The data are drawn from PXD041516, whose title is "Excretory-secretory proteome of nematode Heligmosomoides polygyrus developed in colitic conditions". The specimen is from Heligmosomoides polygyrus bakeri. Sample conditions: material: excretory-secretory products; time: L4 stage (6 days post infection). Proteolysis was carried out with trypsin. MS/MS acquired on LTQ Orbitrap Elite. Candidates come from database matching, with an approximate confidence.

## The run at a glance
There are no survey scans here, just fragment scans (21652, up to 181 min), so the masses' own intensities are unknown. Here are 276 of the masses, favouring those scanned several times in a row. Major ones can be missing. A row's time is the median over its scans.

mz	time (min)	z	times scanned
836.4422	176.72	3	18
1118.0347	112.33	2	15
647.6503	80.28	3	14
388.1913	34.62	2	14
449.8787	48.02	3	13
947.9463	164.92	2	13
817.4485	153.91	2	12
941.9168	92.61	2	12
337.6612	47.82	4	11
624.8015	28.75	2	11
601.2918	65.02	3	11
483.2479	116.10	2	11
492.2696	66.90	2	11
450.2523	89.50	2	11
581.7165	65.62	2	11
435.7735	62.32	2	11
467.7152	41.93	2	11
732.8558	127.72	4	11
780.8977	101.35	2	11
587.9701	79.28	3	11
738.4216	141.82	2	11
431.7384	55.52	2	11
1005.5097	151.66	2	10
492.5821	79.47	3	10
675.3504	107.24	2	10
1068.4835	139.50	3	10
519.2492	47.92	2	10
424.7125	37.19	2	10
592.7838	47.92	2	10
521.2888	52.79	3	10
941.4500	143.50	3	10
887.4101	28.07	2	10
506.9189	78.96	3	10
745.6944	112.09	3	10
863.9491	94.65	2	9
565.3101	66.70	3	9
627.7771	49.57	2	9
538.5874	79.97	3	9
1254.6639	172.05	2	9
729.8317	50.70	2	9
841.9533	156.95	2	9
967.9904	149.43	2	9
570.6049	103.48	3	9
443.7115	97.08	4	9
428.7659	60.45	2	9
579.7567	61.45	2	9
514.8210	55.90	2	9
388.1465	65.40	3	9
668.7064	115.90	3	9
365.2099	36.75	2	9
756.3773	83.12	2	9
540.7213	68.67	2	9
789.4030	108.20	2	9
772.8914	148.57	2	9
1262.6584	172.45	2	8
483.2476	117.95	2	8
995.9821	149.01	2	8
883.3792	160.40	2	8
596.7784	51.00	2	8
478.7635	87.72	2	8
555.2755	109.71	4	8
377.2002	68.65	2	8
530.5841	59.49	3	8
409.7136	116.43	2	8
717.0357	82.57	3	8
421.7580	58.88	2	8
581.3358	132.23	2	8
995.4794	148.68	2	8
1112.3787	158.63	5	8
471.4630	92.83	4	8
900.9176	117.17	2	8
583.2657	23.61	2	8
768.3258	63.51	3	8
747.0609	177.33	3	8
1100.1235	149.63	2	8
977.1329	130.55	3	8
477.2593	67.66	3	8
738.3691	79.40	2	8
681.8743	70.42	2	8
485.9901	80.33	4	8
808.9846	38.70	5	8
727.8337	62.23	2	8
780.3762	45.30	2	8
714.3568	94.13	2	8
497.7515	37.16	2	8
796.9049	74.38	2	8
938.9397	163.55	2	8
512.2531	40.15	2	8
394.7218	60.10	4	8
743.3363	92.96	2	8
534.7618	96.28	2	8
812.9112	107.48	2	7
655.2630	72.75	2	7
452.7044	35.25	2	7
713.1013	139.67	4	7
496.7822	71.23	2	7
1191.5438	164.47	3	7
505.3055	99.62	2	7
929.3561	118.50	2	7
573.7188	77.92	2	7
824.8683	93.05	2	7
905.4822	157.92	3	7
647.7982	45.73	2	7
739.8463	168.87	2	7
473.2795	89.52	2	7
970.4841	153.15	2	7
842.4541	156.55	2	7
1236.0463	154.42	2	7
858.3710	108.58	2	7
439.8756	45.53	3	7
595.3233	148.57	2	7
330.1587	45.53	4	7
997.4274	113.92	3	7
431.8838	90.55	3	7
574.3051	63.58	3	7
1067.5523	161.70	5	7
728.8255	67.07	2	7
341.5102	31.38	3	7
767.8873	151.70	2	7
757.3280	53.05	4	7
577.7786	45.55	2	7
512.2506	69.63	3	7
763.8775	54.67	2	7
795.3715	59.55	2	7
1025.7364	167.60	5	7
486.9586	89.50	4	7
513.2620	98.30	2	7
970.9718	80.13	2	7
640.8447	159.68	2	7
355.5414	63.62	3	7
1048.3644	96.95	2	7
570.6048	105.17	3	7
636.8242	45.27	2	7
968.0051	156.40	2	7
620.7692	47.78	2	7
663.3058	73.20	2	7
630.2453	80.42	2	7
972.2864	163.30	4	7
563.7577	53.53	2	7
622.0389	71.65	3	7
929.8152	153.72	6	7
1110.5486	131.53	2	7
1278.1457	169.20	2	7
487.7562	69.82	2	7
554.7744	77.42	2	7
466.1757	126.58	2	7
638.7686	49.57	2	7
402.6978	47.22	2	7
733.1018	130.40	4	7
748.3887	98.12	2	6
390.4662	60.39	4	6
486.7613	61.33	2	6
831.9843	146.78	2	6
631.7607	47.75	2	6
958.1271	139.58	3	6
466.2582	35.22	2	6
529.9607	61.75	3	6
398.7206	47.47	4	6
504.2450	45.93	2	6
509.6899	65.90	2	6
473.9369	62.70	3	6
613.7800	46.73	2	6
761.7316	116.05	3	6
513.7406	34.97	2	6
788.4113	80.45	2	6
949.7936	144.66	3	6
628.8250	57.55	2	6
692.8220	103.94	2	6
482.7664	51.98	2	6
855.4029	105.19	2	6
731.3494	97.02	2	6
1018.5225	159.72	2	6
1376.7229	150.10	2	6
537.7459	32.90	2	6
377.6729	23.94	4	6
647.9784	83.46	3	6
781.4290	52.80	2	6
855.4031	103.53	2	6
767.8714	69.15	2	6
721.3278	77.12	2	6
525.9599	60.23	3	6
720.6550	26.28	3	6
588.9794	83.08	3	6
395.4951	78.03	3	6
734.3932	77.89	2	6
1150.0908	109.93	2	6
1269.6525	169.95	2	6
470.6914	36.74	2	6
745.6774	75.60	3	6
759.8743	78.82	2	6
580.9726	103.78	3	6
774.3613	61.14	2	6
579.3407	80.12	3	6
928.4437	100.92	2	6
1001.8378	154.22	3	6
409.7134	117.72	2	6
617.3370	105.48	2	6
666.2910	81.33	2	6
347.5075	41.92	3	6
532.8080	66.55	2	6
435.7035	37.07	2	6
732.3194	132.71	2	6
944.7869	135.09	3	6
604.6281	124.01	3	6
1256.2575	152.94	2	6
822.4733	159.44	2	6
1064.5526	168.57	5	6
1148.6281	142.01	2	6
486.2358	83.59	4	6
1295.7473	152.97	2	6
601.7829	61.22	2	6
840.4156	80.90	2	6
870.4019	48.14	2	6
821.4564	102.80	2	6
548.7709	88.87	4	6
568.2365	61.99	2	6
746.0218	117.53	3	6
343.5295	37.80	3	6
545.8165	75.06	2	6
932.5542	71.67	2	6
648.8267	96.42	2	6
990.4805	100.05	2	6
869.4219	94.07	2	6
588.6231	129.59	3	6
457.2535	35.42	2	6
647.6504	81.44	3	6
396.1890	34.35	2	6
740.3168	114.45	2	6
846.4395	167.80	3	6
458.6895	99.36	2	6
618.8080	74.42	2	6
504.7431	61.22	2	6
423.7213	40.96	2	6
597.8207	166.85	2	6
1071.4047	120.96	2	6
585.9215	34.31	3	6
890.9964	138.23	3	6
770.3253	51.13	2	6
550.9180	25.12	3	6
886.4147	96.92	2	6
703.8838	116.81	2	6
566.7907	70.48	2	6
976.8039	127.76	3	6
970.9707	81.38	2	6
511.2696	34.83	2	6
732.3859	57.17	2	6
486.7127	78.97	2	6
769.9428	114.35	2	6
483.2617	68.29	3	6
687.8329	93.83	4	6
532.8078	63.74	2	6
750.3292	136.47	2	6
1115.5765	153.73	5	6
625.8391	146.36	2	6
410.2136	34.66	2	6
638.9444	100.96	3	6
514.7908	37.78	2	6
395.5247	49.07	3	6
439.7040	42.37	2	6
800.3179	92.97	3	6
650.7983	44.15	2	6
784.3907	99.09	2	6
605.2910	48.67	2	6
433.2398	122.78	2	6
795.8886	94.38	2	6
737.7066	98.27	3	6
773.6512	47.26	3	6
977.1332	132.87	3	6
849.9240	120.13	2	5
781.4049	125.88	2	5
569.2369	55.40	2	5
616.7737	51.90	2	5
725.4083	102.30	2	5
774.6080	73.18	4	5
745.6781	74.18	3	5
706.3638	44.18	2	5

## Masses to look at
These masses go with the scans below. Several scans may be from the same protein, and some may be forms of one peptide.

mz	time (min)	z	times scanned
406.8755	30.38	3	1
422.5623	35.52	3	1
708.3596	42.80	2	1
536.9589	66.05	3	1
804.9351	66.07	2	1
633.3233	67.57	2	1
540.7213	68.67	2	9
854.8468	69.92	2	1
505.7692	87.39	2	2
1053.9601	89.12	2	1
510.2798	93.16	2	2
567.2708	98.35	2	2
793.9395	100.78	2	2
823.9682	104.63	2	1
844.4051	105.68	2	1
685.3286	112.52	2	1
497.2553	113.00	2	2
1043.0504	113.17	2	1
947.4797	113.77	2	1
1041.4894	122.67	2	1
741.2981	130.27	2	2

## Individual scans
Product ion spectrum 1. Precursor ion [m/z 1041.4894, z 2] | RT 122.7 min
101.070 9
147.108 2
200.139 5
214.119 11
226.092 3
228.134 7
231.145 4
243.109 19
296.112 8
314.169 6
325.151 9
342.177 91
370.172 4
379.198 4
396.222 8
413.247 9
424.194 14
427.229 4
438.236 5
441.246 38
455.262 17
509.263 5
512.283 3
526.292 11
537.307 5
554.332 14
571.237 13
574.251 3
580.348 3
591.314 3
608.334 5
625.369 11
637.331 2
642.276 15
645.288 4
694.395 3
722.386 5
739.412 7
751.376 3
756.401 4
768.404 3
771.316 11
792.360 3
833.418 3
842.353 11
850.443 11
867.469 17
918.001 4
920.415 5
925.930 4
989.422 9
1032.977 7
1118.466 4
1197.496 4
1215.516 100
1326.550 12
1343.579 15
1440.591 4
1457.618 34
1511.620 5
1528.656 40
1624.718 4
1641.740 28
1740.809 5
Putative peptide: VNQVLANQPEFAEAFQC[Methylthio]K
Match confidence: near certain
Alternative assignments: none
Assigned peaks: 296.112 y2; 571.237 y4; 642.276 y5; 771.316 y6; 842.353 y7; 989.422 y8; 1118.466 y9; 1215.516 y10; 1343.579 y11; 1457.618 y12; 1528.656 y13; 1641.740 y14; 1740.809 y15; 214.119 b2; 342.177 b3; 441.246 b4; 554.332 b5; 625.369 b6; 739.412 b7; 867.469 b8; 1326.550 y11-NH3; 1440.591 y12-NH3; 1511.620 y13-NH3; 1624.718 y14-NH3; 925.930 y16-H2O++; 325.151 b3-NH3; 537.307 b5-NH3; 608.334 b6-NH3; 722.386 b7-NH3; 850.443 b8-NH3; 1032.977 precursor-NH3++; 200.139 internal-QV-CO; 228.134 internal-QV; 243.109 internal-NQ; 427.229 internal-LANQ; 455.262 internal-NQVL; 574.251 internal-PEFAE; 645.288 internal-PEFAEA; 101.070 Imm-Q

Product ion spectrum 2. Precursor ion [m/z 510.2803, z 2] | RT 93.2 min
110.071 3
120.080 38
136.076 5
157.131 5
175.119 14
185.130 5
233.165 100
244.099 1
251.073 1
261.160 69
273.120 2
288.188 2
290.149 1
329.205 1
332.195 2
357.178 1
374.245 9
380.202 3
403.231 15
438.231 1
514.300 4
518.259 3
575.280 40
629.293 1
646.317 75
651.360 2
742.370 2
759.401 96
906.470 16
Putative peptide: LFLAGDLDR
Match confidence: near certain
Alternative assignments: none
Assigned peaks: 175.119 y1; 290.149 y2; 403.231 y3; 518.259 y4; 575.280 y5; 646.317 y6; 759.401 y7; 380.202 y7++; 906.470 y8; 261.160 b2; 374.245 b3; 273.120 y2-NH3; 629.293 y6-NH3; 742.370 y7-NH3; 233.165 a2; 185.130 internal-LA; 332.195 internal-FLA; 357.178 internal-LAGD; 120.080 Imm-F

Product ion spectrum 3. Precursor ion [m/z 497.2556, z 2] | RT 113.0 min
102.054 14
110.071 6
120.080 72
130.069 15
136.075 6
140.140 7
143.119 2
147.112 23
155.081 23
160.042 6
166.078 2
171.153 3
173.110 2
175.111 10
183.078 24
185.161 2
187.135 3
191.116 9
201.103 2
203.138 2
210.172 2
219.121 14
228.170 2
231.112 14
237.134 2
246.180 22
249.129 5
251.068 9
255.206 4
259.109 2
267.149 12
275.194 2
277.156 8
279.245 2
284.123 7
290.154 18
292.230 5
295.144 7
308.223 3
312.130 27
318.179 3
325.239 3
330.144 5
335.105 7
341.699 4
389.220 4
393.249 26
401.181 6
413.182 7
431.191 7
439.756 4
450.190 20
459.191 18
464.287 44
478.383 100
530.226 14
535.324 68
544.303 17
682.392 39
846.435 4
Putative peptide: [Gln->pyro-Glu]-QAEFAAFVK
Match confidence: near certain
Alternative assignments: none
Assigned peaks: 147.112 y1; 246.180 y2; 393.249 y3; 464.287 y4; 535.324 y5; 682.392 y6; 341.699 y6++; 183.078 b2; 459.191 b4; 530.226 b5; 228.170 y2-H2O; 155.081 a2; 284.123 a3; 431.191 a4; 318.179 internal-AFV; 389.220 internal-AAFV; 102.054 Imm-E; 120.080 Imm-F

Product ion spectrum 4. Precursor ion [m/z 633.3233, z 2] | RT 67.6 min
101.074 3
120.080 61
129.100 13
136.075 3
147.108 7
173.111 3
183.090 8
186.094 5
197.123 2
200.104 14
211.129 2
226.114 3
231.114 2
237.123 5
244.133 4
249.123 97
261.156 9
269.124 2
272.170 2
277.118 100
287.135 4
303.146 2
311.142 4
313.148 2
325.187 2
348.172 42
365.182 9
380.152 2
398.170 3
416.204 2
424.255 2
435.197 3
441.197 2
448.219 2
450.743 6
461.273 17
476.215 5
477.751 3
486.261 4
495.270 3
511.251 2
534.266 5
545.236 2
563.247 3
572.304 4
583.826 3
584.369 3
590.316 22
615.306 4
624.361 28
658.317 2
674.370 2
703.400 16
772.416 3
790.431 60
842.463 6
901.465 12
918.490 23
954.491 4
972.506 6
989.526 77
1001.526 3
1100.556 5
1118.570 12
Putative peptide: FEAQSIELSNK
Match confidence: near certain
Alternative assignments: none
Assigned peaks: 261.156 y2; 461.273 y4; 590.316 y5; 703.400 y6; 790.431 y7; 918.490 y8; 989.526 y9; 495.270 y9++; 1118.570 y10; 277.118 b2; 476.215 b4; 563.247 b5; 244.133 y2-NH3; 572.304 y5-H2O; 772.416 y7-H2O; 901.465 y8-NH3; 450.743 y8-H2O++; 972.506 y9-NH3; 486.261 y9-H2O++; 1100.556 y10-H2O; 545.236 b5-H2O; 658.317 b6-H2O; 249.123 a2; 448.219 a4; 200.104 internal-AQ; 269.124 internal-AQS-H2O; 287.135 internal-AQS; 120.080 Imm-F

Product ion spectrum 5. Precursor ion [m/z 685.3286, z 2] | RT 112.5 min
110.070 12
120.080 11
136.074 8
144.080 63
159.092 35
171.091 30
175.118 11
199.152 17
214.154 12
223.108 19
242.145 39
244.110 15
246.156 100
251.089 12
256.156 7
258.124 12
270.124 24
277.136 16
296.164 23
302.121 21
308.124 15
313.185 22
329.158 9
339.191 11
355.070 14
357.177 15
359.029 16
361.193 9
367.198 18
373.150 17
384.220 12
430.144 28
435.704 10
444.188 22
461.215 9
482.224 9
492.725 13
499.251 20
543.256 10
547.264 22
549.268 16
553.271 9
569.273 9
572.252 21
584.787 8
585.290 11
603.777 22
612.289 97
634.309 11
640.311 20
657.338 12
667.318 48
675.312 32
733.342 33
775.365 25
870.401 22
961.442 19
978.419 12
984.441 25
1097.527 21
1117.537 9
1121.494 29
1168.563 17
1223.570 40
Putative peptide: SYGVWPMLDGDK selected as M+2
Match confidence: toss-up
Alternative assignments: none
Assigned peaks: 547.264 y5; 775.365 y7; 961.442 y8; 1117.537 y10; 308.124 b3; 223.108 a2; 675.312 precursor-H2O++; 136.074 Imm-Y; 159.092 Imm-W

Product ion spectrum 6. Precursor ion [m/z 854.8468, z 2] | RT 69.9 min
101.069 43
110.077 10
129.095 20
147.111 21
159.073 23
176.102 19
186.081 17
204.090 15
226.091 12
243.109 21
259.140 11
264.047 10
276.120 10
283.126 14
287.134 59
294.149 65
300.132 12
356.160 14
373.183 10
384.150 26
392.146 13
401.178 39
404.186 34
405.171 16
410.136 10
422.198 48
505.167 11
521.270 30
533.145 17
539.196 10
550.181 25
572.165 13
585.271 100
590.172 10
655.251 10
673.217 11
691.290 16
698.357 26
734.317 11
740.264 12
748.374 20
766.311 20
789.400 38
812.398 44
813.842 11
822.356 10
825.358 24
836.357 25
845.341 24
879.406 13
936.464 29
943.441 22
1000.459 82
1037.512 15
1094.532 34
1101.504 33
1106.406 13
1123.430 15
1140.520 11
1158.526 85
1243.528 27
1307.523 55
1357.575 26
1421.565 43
Putative peptide: TGQNC[Methylthio]GTGMNIYQM[Oxidation]K selected as M+1
Match confidence: very likely
Alternative assignments: none
Assigned peaks: 147.111 y1; 294.149 y2; 585.271 y4; 698.357 y5; 812.398 y6; 943.441 y7; 1000.459 y8; 1101.504 y9; 1158.526 y10; 1307.523 y11; 1421.565 y12; 287.134 b3; 401.178 b4; 550.181 b5; 1123.430 b11; 521.270 y4-CH4SO; 936.464 y8-CH4SO; 1037.512 y9-CH4SO; 1094.532 y10-CH4SO; 1140.520 y10-H2O; 1243.528 y11-CH4SO; 1357.575 y12-CH4SO; 766.311 y13-H2O++; 384.150 b4-NH3; 533.145 b5-NH3; 590.172 b6-NH3; 1106.406 b11-NH3; 259.140 a3; 373.183 a4; 822.356 precursor-CH4SO++; 845.341 precursor-H2O++; 243.109 internal-QN; 264.047 internal-NC[Methylthio]; 300.132 internal-GQN; 101.069 Imm-Q

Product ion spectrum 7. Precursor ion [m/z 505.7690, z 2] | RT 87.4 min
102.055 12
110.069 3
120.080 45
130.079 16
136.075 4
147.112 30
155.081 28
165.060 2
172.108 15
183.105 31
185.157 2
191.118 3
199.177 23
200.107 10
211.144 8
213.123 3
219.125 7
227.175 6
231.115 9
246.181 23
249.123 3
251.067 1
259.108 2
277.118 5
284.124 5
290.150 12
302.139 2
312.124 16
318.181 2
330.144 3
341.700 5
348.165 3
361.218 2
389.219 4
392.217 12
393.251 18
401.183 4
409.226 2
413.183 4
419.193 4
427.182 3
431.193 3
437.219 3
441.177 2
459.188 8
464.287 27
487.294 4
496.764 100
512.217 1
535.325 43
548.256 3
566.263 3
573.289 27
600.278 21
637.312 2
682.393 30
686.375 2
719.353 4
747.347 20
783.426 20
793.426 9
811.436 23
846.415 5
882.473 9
Compared with scan 3, the neutral mass is about 17.03 Da heavier. Recurring here: scan 3's y1, y2, y3, y4, y5, y6 and y6++.
Putative peptide: QAEFAAFVK
Match confidence: near certain
Alternative assignments: none
Assigned peaks: 147.112 y1; 246.181 y2; 393.251 y3; 464.287 y4; 535.325 y5; 682.393 y6; 341.700 y6++; 811.436 y7; 882.473 y8; 793.426 y7-H2O; 459.188 b4-NH3; 600.278 b6-H2O; 747.347 b7-H2O; 846.415 b8-H2O; 172.108 a2; 496.764 precursor-H2O++; 249.123 internal-EF-CO; 259.108 internal-EF-H2O; 277.118 internal-EF; 290.150 internal-FAA; 318.181 internal-AFV; 389.219 internal-AAFV; 419.193 internal-AEFA; 437.219 internal-FAAF; 102.055 Imm-E; 120.080 Imm-F

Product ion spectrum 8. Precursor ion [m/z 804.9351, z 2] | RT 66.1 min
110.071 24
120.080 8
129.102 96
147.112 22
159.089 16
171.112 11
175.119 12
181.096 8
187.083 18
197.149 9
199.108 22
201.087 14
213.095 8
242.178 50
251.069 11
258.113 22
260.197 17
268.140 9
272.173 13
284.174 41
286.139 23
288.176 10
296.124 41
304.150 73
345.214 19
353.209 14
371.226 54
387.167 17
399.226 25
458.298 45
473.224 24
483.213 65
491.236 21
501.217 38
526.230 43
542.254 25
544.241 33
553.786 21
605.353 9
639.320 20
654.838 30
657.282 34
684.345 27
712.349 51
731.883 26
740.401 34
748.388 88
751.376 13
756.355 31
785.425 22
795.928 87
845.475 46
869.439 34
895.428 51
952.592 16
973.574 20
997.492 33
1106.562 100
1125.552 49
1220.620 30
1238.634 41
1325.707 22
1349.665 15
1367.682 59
Putative peptide: IKEIQQLVDEEHK
Match confidence: near certain
Alternative assignments: none
Assigned peaks: 147.112 y1; 284.174 y2; 542.254 y4; 657.282 y5; 756.355 y6; 869.439 y7; 997.492 y8; 1125.552 y9; 1238.634 y10; 1367.682 y11; 684.345 y11++; 748.388 y12++; 371.226 b3; 952.592 b8; 1325.707 b11; 731.883 b12++; 129.102 y1-H2O; 1220.620 y10-H2O; 1349.665 y11-H2O; 654.838 b11-NH3++; 795.928 precursor-H2O++; 110.071 Imm-H

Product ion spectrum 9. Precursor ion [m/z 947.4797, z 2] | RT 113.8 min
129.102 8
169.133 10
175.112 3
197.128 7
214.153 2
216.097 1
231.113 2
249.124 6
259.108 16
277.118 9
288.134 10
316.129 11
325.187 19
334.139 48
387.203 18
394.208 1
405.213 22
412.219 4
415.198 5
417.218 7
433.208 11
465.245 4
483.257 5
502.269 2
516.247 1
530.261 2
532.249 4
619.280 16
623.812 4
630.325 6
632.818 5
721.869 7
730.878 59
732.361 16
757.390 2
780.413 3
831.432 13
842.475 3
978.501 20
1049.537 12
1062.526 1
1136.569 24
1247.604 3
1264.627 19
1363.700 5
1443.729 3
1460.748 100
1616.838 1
Putative peptide: EFGVPVQSAFVLSDQNR selected as M+1
Match confidence: near certain
Alternative assignments: none
Assigned peaks: 417.218 y3; 532.249 y4; 619.280 y5; 732.361 y6; 831.432 y7; 978.501 y8; 1049.537 y9; 1136.569 y10; 1264.627 y11; 632.818 y11++; 1363.700 y12; 1460.748 y13; 730.878 y13++; 780.413 y14++; 1616.838 y15; 277.118 b2; 334.139 b3; 433.208 b4; 530.261 b5; 757.390 b7; 1062.526 b10; 1247.604 y11-NH3; 623.812 y11-H2O++; 1443.729 y13-NH3; 721.869 y13-H2O++; 259.108 b2-H2O; 316.129 b3-H2O; 415.198 b4-H2O; 249.124 a2; 405.213 a4; 502.269 a5; 169.133 internal-VP-CO; 197.128 internal-VP; 216.097 internal-QS; 325.187 internal-PVQ; 412.219 internal-PVQS; 483.257 internal-PVQSA; 630.325 internal-PVQSAF

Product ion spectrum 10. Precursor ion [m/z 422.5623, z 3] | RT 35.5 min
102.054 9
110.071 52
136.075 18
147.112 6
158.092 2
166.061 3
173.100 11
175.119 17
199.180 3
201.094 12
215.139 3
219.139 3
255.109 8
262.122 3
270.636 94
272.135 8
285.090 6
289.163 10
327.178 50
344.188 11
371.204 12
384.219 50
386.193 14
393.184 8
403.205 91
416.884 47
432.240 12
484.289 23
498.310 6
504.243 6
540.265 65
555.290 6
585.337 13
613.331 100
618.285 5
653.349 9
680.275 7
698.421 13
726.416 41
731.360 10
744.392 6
Putative peptide: DRVLEIHNNR
Match confidence: near certain
Alternative assignments: none
Assigned peaks: 175.119 y1; 289.163 y2; 403.205 y3; 540.265 y4; 270.636 y4++; 653.349 y5; 327.178 y5++; 384.219 y9+++; 272.135 b2; 371.204 b3; 484.289 b4; 613.331 b5; 726.416 b6; 432.240 b7++; 158.092 y1-NH3; 262.122 y4-NH3++; 255.109 b2-NH3; 585.337 a5; 698.421 a6; 416.884 precursor-NH3+++; 102.054 Imm-E; 110.071 Imm-H

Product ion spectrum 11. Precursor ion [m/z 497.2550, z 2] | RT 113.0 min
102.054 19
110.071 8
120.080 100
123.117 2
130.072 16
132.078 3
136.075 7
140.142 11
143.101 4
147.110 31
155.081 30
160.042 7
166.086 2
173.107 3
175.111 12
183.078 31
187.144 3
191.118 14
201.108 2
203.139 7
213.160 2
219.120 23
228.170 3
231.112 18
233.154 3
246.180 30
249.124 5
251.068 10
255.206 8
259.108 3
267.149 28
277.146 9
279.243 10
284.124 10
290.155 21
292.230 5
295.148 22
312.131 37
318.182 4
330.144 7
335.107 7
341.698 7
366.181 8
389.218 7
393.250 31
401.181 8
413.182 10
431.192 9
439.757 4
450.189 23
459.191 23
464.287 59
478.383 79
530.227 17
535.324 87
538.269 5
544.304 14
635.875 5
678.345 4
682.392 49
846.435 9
Same precursor as scan 3 and at about the same time. Recurring here: scan 3's b5, y1, y2, y3, y4, y5, y6 and y6++.
Putative peptide: [Gln->pyro-Glu]-QAEFAAFVK
Match confidence: near certain
Alternative assignments: none
Assigned peaks: 147.110 y1; 246.180 y2; 393.250 y3; 464.287 y4; 535.324 y5; 682.392 y6; 341.698 y6++; 183.078 b2; 459.191 b4; 530.227 b5; 228.170 y2-H2O; 155.081 a2; 284.124 a3; 431.192 a4; 318.182 internal-AFV; 389.218 internal-AAFV; 102.054 Imm-E; 120.080 Imm-F

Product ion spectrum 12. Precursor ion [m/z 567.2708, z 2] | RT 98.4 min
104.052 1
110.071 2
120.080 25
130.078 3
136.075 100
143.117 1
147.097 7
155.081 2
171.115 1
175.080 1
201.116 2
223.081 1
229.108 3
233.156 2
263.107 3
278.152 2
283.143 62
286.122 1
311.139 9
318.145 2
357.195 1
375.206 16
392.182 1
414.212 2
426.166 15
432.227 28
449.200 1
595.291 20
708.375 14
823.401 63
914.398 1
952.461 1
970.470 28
Putative peptide: YFDLYGPMK
Match confidence: near certain
Alternative assignments: none
Assigned peaks: 278.152 y2; 375.206 y3; 432.227 y4; 595.291 y5; 708.375 y6; 823.401 y7; 970.470 y8; 311.139 b2; 426.166 b3; 357.195 y3-H2O; 952.461 y8-H2O; 283.143 a2; 155.081 internal-GP; 286.122 internal-GPM; 318.145 internal-YGP; 392.182 internal-DLY; 449.200 internal-DLYG; 104.052 Imm-M; 120.080 Imm-F; 136.075 Imm-Y

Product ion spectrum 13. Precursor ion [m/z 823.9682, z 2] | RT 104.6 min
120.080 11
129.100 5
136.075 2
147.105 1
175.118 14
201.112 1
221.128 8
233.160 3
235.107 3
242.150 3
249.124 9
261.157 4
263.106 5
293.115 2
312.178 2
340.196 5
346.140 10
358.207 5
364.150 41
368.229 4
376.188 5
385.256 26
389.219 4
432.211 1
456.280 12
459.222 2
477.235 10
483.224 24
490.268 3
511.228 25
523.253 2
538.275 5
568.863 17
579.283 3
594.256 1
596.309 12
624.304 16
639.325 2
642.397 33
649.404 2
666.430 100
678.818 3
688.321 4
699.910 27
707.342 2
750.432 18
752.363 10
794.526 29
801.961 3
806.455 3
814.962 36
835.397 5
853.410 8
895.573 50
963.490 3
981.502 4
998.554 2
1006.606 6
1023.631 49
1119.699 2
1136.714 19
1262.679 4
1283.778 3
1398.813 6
Putative peptide: FTDFLQTKPLAPIR
Match confidence: near certain
Alternative assignments: none
Assigned peaks: 175.118 y1; 385.256 y3; 666.430 y6; 794.526 y7; 895.573 y8; 1023.631 y9; 1136.714 y10; 568.863 y10++; 1283.778 y11; 642.397 y11++; 1398.813 y12; 699.910 y12++; 750.432 y13++; 249.124 b2; 364.150 b3; 624.304 b5; 752.363 b6; 853.410 b7; 981.502 b8; 1262.679 b11; 368.229 y3-NH3; 649.404 y6-NH3; 1006.606 y9-NH3; 1119.699 y10-NH3; 346.140 b3-H2O; 835.397 b7-H2O; 963.490 b8-H2O; 221.128 a2; 596.309 a5; 814.962 precursor-H2O++; 242.150 internal-LQ; 340.196 internal-QTK-H2O; 358.207 internal-QTK; 376.188 internal-DFL; 389.219 internal-FLQ; 477.235 internal-TDFL; 490.268 internal-FLQT; 120.080 Imm-F

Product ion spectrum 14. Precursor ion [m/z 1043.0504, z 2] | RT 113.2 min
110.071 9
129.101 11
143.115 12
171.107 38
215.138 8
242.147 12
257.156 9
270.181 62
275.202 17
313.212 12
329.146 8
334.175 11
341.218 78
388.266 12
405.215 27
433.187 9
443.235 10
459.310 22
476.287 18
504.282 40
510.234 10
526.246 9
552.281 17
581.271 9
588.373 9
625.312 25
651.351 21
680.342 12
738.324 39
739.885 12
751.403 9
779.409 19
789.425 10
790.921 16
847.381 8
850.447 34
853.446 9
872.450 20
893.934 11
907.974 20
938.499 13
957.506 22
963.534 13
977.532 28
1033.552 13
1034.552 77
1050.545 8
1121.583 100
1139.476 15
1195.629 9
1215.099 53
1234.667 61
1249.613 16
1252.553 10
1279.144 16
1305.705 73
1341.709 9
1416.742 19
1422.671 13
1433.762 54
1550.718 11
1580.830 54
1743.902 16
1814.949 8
Putative peptide: AVVAYFQALSGPEYEALKK selected as M+1
Match confidence: very likely
Alternative assignments: none
Assigned peaks: 588.373 y5; 977.532 y8; 1034.552 y9; 1121.583 y10; 1234.667 y11; 1305.705 y12; 1433.762 y13; 1580.830 y14; 790.921 y14++; 1743.902 y15; 872.450 y15++; 1814.949 y16; 907.974 y16++; 957.506 y17++; 270.181 b3; 341.218 b4; 504.282 b5; 651.351 b6; 779.409 b7; 850.447 b8; 963.534 b9; 129.101 y1-H2O; 1416.742 y13-NH3; 476.287 a5; 1033.552 precursor-H2O++; 334.175 internal-VAY; 510.234 internal-AYFQ

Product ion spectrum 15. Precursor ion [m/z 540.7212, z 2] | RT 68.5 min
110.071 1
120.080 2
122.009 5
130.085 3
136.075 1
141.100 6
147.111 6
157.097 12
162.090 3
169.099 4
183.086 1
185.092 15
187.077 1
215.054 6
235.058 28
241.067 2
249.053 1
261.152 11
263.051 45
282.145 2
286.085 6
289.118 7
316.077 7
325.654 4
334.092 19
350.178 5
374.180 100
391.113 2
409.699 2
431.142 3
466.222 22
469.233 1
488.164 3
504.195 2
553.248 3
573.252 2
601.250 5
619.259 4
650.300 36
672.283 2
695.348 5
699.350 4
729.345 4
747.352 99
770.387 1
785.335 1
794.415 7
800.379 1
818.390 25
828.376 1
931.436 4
Putative peptide: no confident match

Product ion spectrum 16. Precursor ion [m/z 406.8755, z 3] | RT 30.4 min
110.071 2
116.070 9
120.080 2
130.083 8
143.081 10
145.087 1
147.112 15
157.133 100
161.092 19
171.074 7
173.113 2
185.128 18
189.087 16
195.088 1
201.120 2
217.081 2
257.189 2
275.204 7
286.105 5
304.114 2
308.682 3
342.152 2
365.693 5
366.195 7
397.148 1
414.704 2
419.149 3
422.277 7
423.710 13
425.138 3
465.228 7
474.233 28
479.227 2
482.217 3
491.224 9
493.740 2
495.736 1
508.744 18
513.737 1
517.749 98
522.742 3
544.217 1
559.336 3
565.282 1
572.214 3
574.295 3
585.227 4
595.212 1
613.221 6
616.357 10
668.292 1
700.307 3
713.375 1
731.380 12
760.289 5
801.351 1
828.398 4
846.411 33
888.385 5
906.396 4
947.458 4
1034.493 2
Putative peptide: AISTDDGHFKK
Match confidence: near certain
Alternative assignments: none
Assigned peaks: 147.112 y1; 422.277 y3; 559.336 y4; 616.357 y5; 308.682 y5++; 731.380 y6; 366.195 y6++; 846.411 y7; 423.710 y7++; 947.458 y8; 474.233 y8++; 1034.493 y9; 517.749 y9++; 574.295 y10++; 185.128 b2; 713.375 y6-H2O; 828.398 y7-H2O; 414.704 y7-H2O++; 465.228 y8-H2O++; 508.744 y9-H2O++; 565.282 y10-H2O++; 157.133 a2; 161.092 internal-ST-CO; 189.087 internal-ST; 195.088 internal-GH; 217.081 internal-TD; 286.105 internal-STD-H2O; 304.114 internal-STD; 110.071 Imm-H; 120.080 Imm-F

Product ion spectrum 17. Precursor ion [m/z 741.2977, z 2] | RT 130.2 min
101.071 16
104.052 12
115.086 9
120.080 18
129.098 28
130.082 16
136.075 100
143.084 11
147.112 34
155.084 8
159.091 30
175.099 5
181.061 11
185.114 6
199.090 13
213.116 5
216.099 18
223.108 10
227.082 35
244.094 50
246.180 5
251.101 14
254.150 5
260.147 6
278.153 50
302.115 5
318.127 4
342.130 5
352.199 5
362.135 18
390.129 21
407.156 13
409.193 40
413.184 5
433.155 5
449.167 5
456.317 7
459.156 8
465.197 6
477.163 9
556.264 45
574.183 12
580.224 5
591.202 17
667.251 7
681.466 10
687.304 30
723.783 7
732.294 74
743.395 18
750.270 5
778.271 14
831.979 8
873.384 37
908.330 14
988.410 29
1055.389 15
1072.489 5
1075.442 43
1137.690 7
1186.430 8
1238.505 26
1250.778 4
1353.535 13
Putative peptide: no peptide assigned

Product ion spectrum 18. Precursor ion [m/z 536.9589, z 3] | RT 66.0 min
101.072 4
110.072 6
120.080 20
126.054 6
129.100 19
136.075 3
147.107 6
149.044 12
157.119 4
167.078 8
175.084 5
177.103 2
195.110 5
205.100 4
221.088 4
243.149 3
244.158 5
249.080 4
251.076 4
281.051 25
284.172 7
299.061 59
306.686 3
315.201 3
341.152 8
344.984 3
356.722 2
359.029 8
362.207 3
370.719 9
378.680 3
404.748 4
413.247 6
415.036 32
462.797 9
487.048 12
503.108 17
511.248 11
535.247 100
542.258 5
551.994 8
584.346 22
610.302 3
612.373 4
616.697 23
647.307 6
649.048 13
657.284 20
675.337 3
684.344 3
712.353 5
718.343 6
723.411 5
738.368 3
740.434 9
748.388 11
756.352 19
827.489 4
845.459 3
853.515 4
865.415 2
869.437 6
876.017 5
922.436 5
The same neutral mass as scan 8, at another charge and at about the same time. Recurring here: that scan's y2, y4, y5, y6, y7, y11++ and y12++.
Putative peptide: IKEIQQLVDEEHK
Match confidence: near certain
Alternative assignments: none
Assigned peaks: 284.172 y2; 542.258 y4; 657.284 y5; 756.352 y6; 378.680 y6++; 869.437 y7; 684.344 y11++; 748.388 y12++; 612.373 b5; 306.686 b5++; 740.434 b6; 370.719 b6++; 853.515 b7; 675.337 y11-H2O++; 362.207 b6-NH3++; 101.072 Imm-Q; 110.072 Imm-H

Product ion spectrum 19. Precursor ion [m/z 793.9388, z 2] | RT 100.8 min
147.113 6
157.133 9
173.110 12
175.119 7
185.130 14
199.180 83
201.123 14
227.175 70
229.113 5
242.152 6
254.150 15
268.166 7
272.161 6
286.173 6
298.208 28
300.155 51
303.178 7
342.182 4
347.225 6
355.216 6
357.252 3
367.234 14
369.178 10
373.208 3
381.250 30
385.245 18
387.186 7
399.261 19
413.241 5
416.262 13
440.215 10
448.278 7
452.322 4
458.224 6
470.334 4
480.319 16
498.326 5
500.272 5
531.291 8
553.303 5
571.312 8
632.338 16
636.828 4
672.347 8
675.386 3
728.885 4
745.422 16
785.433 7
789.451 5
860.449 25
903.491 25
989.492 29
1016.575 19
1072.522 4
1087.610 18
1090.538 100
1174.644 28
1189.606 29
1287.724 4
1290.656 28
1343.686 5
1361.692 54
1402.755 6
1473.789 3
Putative peptide: IADLSAINNNLTSIK
Match confidence: near certain
Alternative assignments: none
Assigned peaks: 147.113 y1; 347.225 y3; 448.278 y4; 789.451 y7; 903.491 y8; 1016.575 y9; 1087.610 y10; 1174.644 y11; 1287.724 y12; 1402.755 y13; 1473.789 y14; 185.130 b2; 300.155 b3; 413.241 b4; 500.272 b5; 571.312 b6; 728.885 y14-NH3++; 553.303 b6-H2O; 157.133 a2; 272.161 a3; 385.245 a4; 785.433 precursor-NH3++; 387.186 internal-ADLS

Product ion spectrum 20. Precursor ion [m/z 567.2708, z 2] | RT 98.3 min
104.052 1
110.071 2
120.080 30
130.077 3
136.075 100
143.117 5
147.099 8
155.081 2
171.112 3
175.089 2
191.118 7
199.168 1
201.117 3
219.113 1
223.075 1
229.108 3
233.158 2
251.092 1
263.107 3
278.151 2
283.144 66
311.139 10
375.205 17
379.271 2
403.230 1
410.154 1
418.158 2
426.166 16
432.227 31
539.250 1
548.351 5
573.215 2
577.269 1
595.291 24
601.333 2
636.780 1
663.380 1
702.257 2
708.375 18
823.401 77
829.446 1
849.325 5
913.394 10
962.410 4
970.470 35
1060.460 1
Same precursor as scan 12 and at about the same time. Shared peaks include that scan's b3, y2, y3, y4, y5, y6, y7 and y8.
Putative peptide: YFDLYGPMK
Match confidence: near certain
Alternative assignments: none
Assigned peaks: 278.151 y2; 375.205 y3; 432.227 y4; 595.291 y5; 708.375 y6; 823.401 y7; 970.470 y8; 311.139 b2; 426.166 b3; 539.250 b4; 283.144 a2; 155.081 internal-GP; 104.052 Imm-M; 120.080 Imm-F; 136.075 Imm-Y

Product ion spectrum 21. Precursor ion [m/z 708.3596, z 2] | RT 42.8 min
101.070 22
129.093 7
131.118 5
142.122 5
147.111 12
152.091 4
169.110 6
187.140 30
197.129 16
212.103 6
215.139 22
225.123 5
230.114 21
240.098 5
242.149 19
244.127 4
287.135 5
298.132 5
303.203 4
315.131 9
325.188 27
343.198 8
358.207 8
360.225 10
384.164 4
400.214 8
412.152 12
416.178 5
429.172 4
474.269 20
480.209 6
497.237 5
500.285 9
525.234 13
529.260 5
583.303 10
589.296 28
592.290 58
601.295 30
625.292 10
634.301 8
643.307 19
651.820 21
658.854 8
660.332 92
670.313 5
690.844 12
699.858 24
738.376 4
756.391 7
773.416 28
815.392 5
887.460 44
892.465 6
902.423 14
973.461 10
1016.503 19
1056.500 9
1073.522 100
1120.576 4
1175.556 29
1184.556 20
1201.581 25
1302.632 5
Putative peptide: LTQGENIADNGGVK
Match confidence: near certain
Alternative assignments: none
Assigned peaks: 147.111 y1; 303.203 y3; 360.225 y4; 474.269 y5; 589.296 y6; 660.332 y7; 773.416 y8; 887.460 y9; 1016.503 y10; 1073.522 y11; 1201.581 y12; 601.295 y12++; 1302.632 y13; 651.820 y13++; 215.139 b2; 343.198 b3; 529.260 b5; 643.307 b6; 756.391 b7; 1056.500 b10; 1184.556 y12-NH3; 592.290 y12-H2O++; 197.129 b2-H2O; 325.188 b3-H2O; 625.292 b6-H2O; 738.376 b7-H2O; 212.103 internal-TQ-H2O; 230.114 internal-TQ; 287.135 internal-TQG; 315.131 internal-QGE; 416.178 internal-TQGE; 429.172 internal-QGEN; 101.070 Imm-Q

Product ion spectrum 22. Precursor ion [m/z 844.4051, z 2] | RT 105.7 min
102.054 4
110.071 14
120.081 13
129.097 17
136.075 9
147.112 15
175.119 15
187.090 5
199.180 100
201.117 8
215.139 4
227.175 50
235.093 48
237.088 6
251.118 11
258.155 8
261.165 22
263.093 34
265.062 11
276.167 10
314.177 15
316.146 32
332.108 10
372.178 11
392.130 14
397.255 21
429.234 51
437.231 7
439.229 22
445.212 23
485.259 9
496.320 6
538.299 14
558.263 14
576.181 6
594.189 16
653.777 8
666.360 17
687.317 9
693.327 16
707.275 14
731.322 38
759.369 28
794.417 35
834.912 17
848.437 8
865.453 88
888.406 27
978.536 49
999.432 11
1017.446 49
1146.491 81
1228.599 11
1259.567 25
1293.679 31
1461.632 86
Putative peptide: LISDIEEEC[Methylthio]GGVHIK
Match confidence: near certain
Alternative assignments: none
Assigned peaks: 147.112 y1; 397.255 y3; 496.320 y4; 759.369 y7; 888.406 y8; 1017.446 y9; 1146.491 y10; 1259.567 y11; 1461.632 y13; 731.322 y13++; 227.175 b2; 429.234 b4; 999.432 y9-H2O; 199.180 a2; 372.178 internal-IEE; 102.054 Imm-E; 110.071 Imm-H

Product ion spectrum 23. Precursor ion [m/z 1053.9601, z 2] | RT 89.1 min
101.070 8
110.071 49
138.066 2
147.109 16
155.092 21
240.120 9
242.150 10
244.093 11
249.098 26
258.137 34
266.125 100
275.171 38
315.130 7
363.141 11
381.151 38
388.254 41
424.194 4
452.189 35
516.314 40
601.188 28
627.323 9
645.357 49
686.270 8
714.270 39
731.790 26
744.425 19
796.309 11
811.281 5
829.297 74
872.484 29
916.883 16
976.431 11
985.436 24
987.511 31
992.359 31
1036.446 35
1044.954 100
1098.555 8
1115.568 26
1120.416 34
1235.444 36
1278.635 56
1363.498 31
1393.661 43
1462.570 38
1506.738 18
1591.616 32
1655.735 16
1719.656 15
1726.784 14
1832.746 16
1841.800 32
Putative peptide: HQDAC[Methylthio]LDYQDQVEQLQK
Match confidence: near certain
Alternative assignments: none
Assigned peaks: 275.171 y2; 388.254 y3; 516.314 y4; 645.357 y5; 744.425 y6; 872.484 y7; 987.511 y8; 1115.568 y9; 1278.635 y10; 1393.661 y11; 1506.738 y12; 1655.735 y13; 1726.784 y14; 1841.800 y15; 985.436 y16++; 266.125 b2; 381.151 b3; 452.189 b4; 601.188 b5; 714.270 b6; 829.297 b7; 992.359 b8; 1120.416 b9; 1235.444 b10; 1363.498 b11; 1462.570 b12; 731.790 b12++; 1591.616 b13; 796.309 b13++; 1832.746 b15; 916.883 b15++; 976.431 y16-H2O++; 249.098 b2-NH3; 363.141 b3-H2O; 811.281 b7-H2O; 424.194 a4; 686.270 a6; 1044.954 precursor-H2O++; 242.150 internal-QL; 244.093 internal-QD; 315.130 internal-QDA; 101.070 Imm-Q; 110.071 Imm-H

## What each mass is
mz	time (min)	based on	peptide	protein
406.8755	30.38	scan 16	AISTDDGHFKK	Salivary lipocalin (A0A183FWN8)
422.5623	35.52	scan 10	DRVLEIHNNR	Venom allergen/ancylostoma secreted protein-like 2 isoform 1 (G4XWW7)
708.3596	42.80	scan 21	LTQGENIADNGGVK	Neprilysin (A0A183G4V6)
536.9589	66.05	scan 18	IKEIQQLVDEEHK	Paramyosin (A0A183FMY6)
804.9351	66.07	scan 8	IKEIQQLVDEEHK	Paramyosin (A0A183FMY6)
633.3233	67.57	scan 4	FEAQSIELSNK	Paramyosin (A0A183FMY6)
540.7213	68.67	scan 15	unassigned	-
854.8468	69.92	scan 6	TGQNC[Methylthio]GTGMNIYQM[Oxidation]K selected as M+1	Venom allergen/ancylostoma secreted protein-like 2 isoform 1 (G4XWW7)
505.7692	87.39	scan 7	QAEFAAFVK	Salivary lipocalin (A0A183FWN8)
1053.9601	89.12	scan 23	HQDAC[Methylthio]LDYQDQVEQLQK	Paramyosin (A0A183FMY6)
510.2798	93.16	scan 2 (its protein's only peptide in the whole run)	LFLAGDLDR	EF-hand domain-containing protein (A0A3P7XAC0) (rests on one peptide)
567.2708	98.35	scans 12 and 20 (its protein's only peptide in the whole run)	YFDLYGPMK	SnoaL-like domain-containing protein (A0A183F9K4) (rests on one peptide)
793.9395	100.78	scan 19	IADLSAINNNLTSIK	Paramyosin (A0A183FMY6)
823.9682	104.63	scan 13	FTDFLQTKPLAPIR	Venom allergen/ancylostoma secreted protein-like 2 isoform 1 (G4XWW7)
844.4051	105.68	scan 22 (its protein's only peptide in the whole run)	LISDIEEEC[Methylthio]GGVHIK	Vigilin (A0A183G355) (rests on one peptide)
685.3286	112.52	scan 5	SYGVWPMLDGDK selected as M+2 (only a guess)	Neprilysin (A0A183G4V6), if the peptide is right
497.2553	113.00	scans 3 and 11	[Gln->pyro-Glu]-QAEFAAFVK	Salivary lipocalin (A0A183FWN8)
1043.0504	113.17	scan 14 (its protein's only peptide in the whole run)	AVVAYFQALSGPEYEALKK selected as M+1	Thioredoxin domain-containing protein (A0A3P8ER50) (rests on one peptide)
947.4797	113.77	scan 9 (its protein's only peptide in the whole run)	EFGVPVQSAFVLSDQNR selected as M+1	EF-hand domain-containing protein (A0A3P7XAC0) (rests on one peptide)
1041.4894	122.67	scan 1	VNQVLANQPEFAEAFQC[Methylthio]K	Neprilysin (A0A183G4V6)
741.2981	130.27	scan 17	unassigned	-

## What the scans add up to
- Scans 1 and 21: 2 peptides of Neprilysin (HPBE_LOCUS16585, A0A183G4V6). These scans cover residues 577-590 and 654-671 of its 685 residues. Scan 5 may belong here too.
- Scans 2 and 9: 2 peptides of EF-hand domain-containing protein (HPBE_LOCUS6979, A0A3P7XAC0). These scans cover residues 40-48 and 99-115 of its 391 residues.
- Scans 3, 7, 11 and 16: 2 peptides of Salivary lipocalin (HPBE_LOCUS12872, A0A183FWN8). These scans cover residues 27-35 and 71-81 of its 138 residues.
- Scans 4, 8, 18, 19 and 23: 4 peptides of Paramyosin (HPBE_LOCUS8802, A0A183FMY6). These scans cover residues 126-142, 182-192, 644-658 and 778-790 of its 876 residues.
- Scans 6, 10 and 13: 3 peptides of Venom allergen/ancylostoma secreted protein-like 2 isoform 1 (G4XWW7). These scans cover residues 282-291, 305-319 and 390-403 of its 471 residues.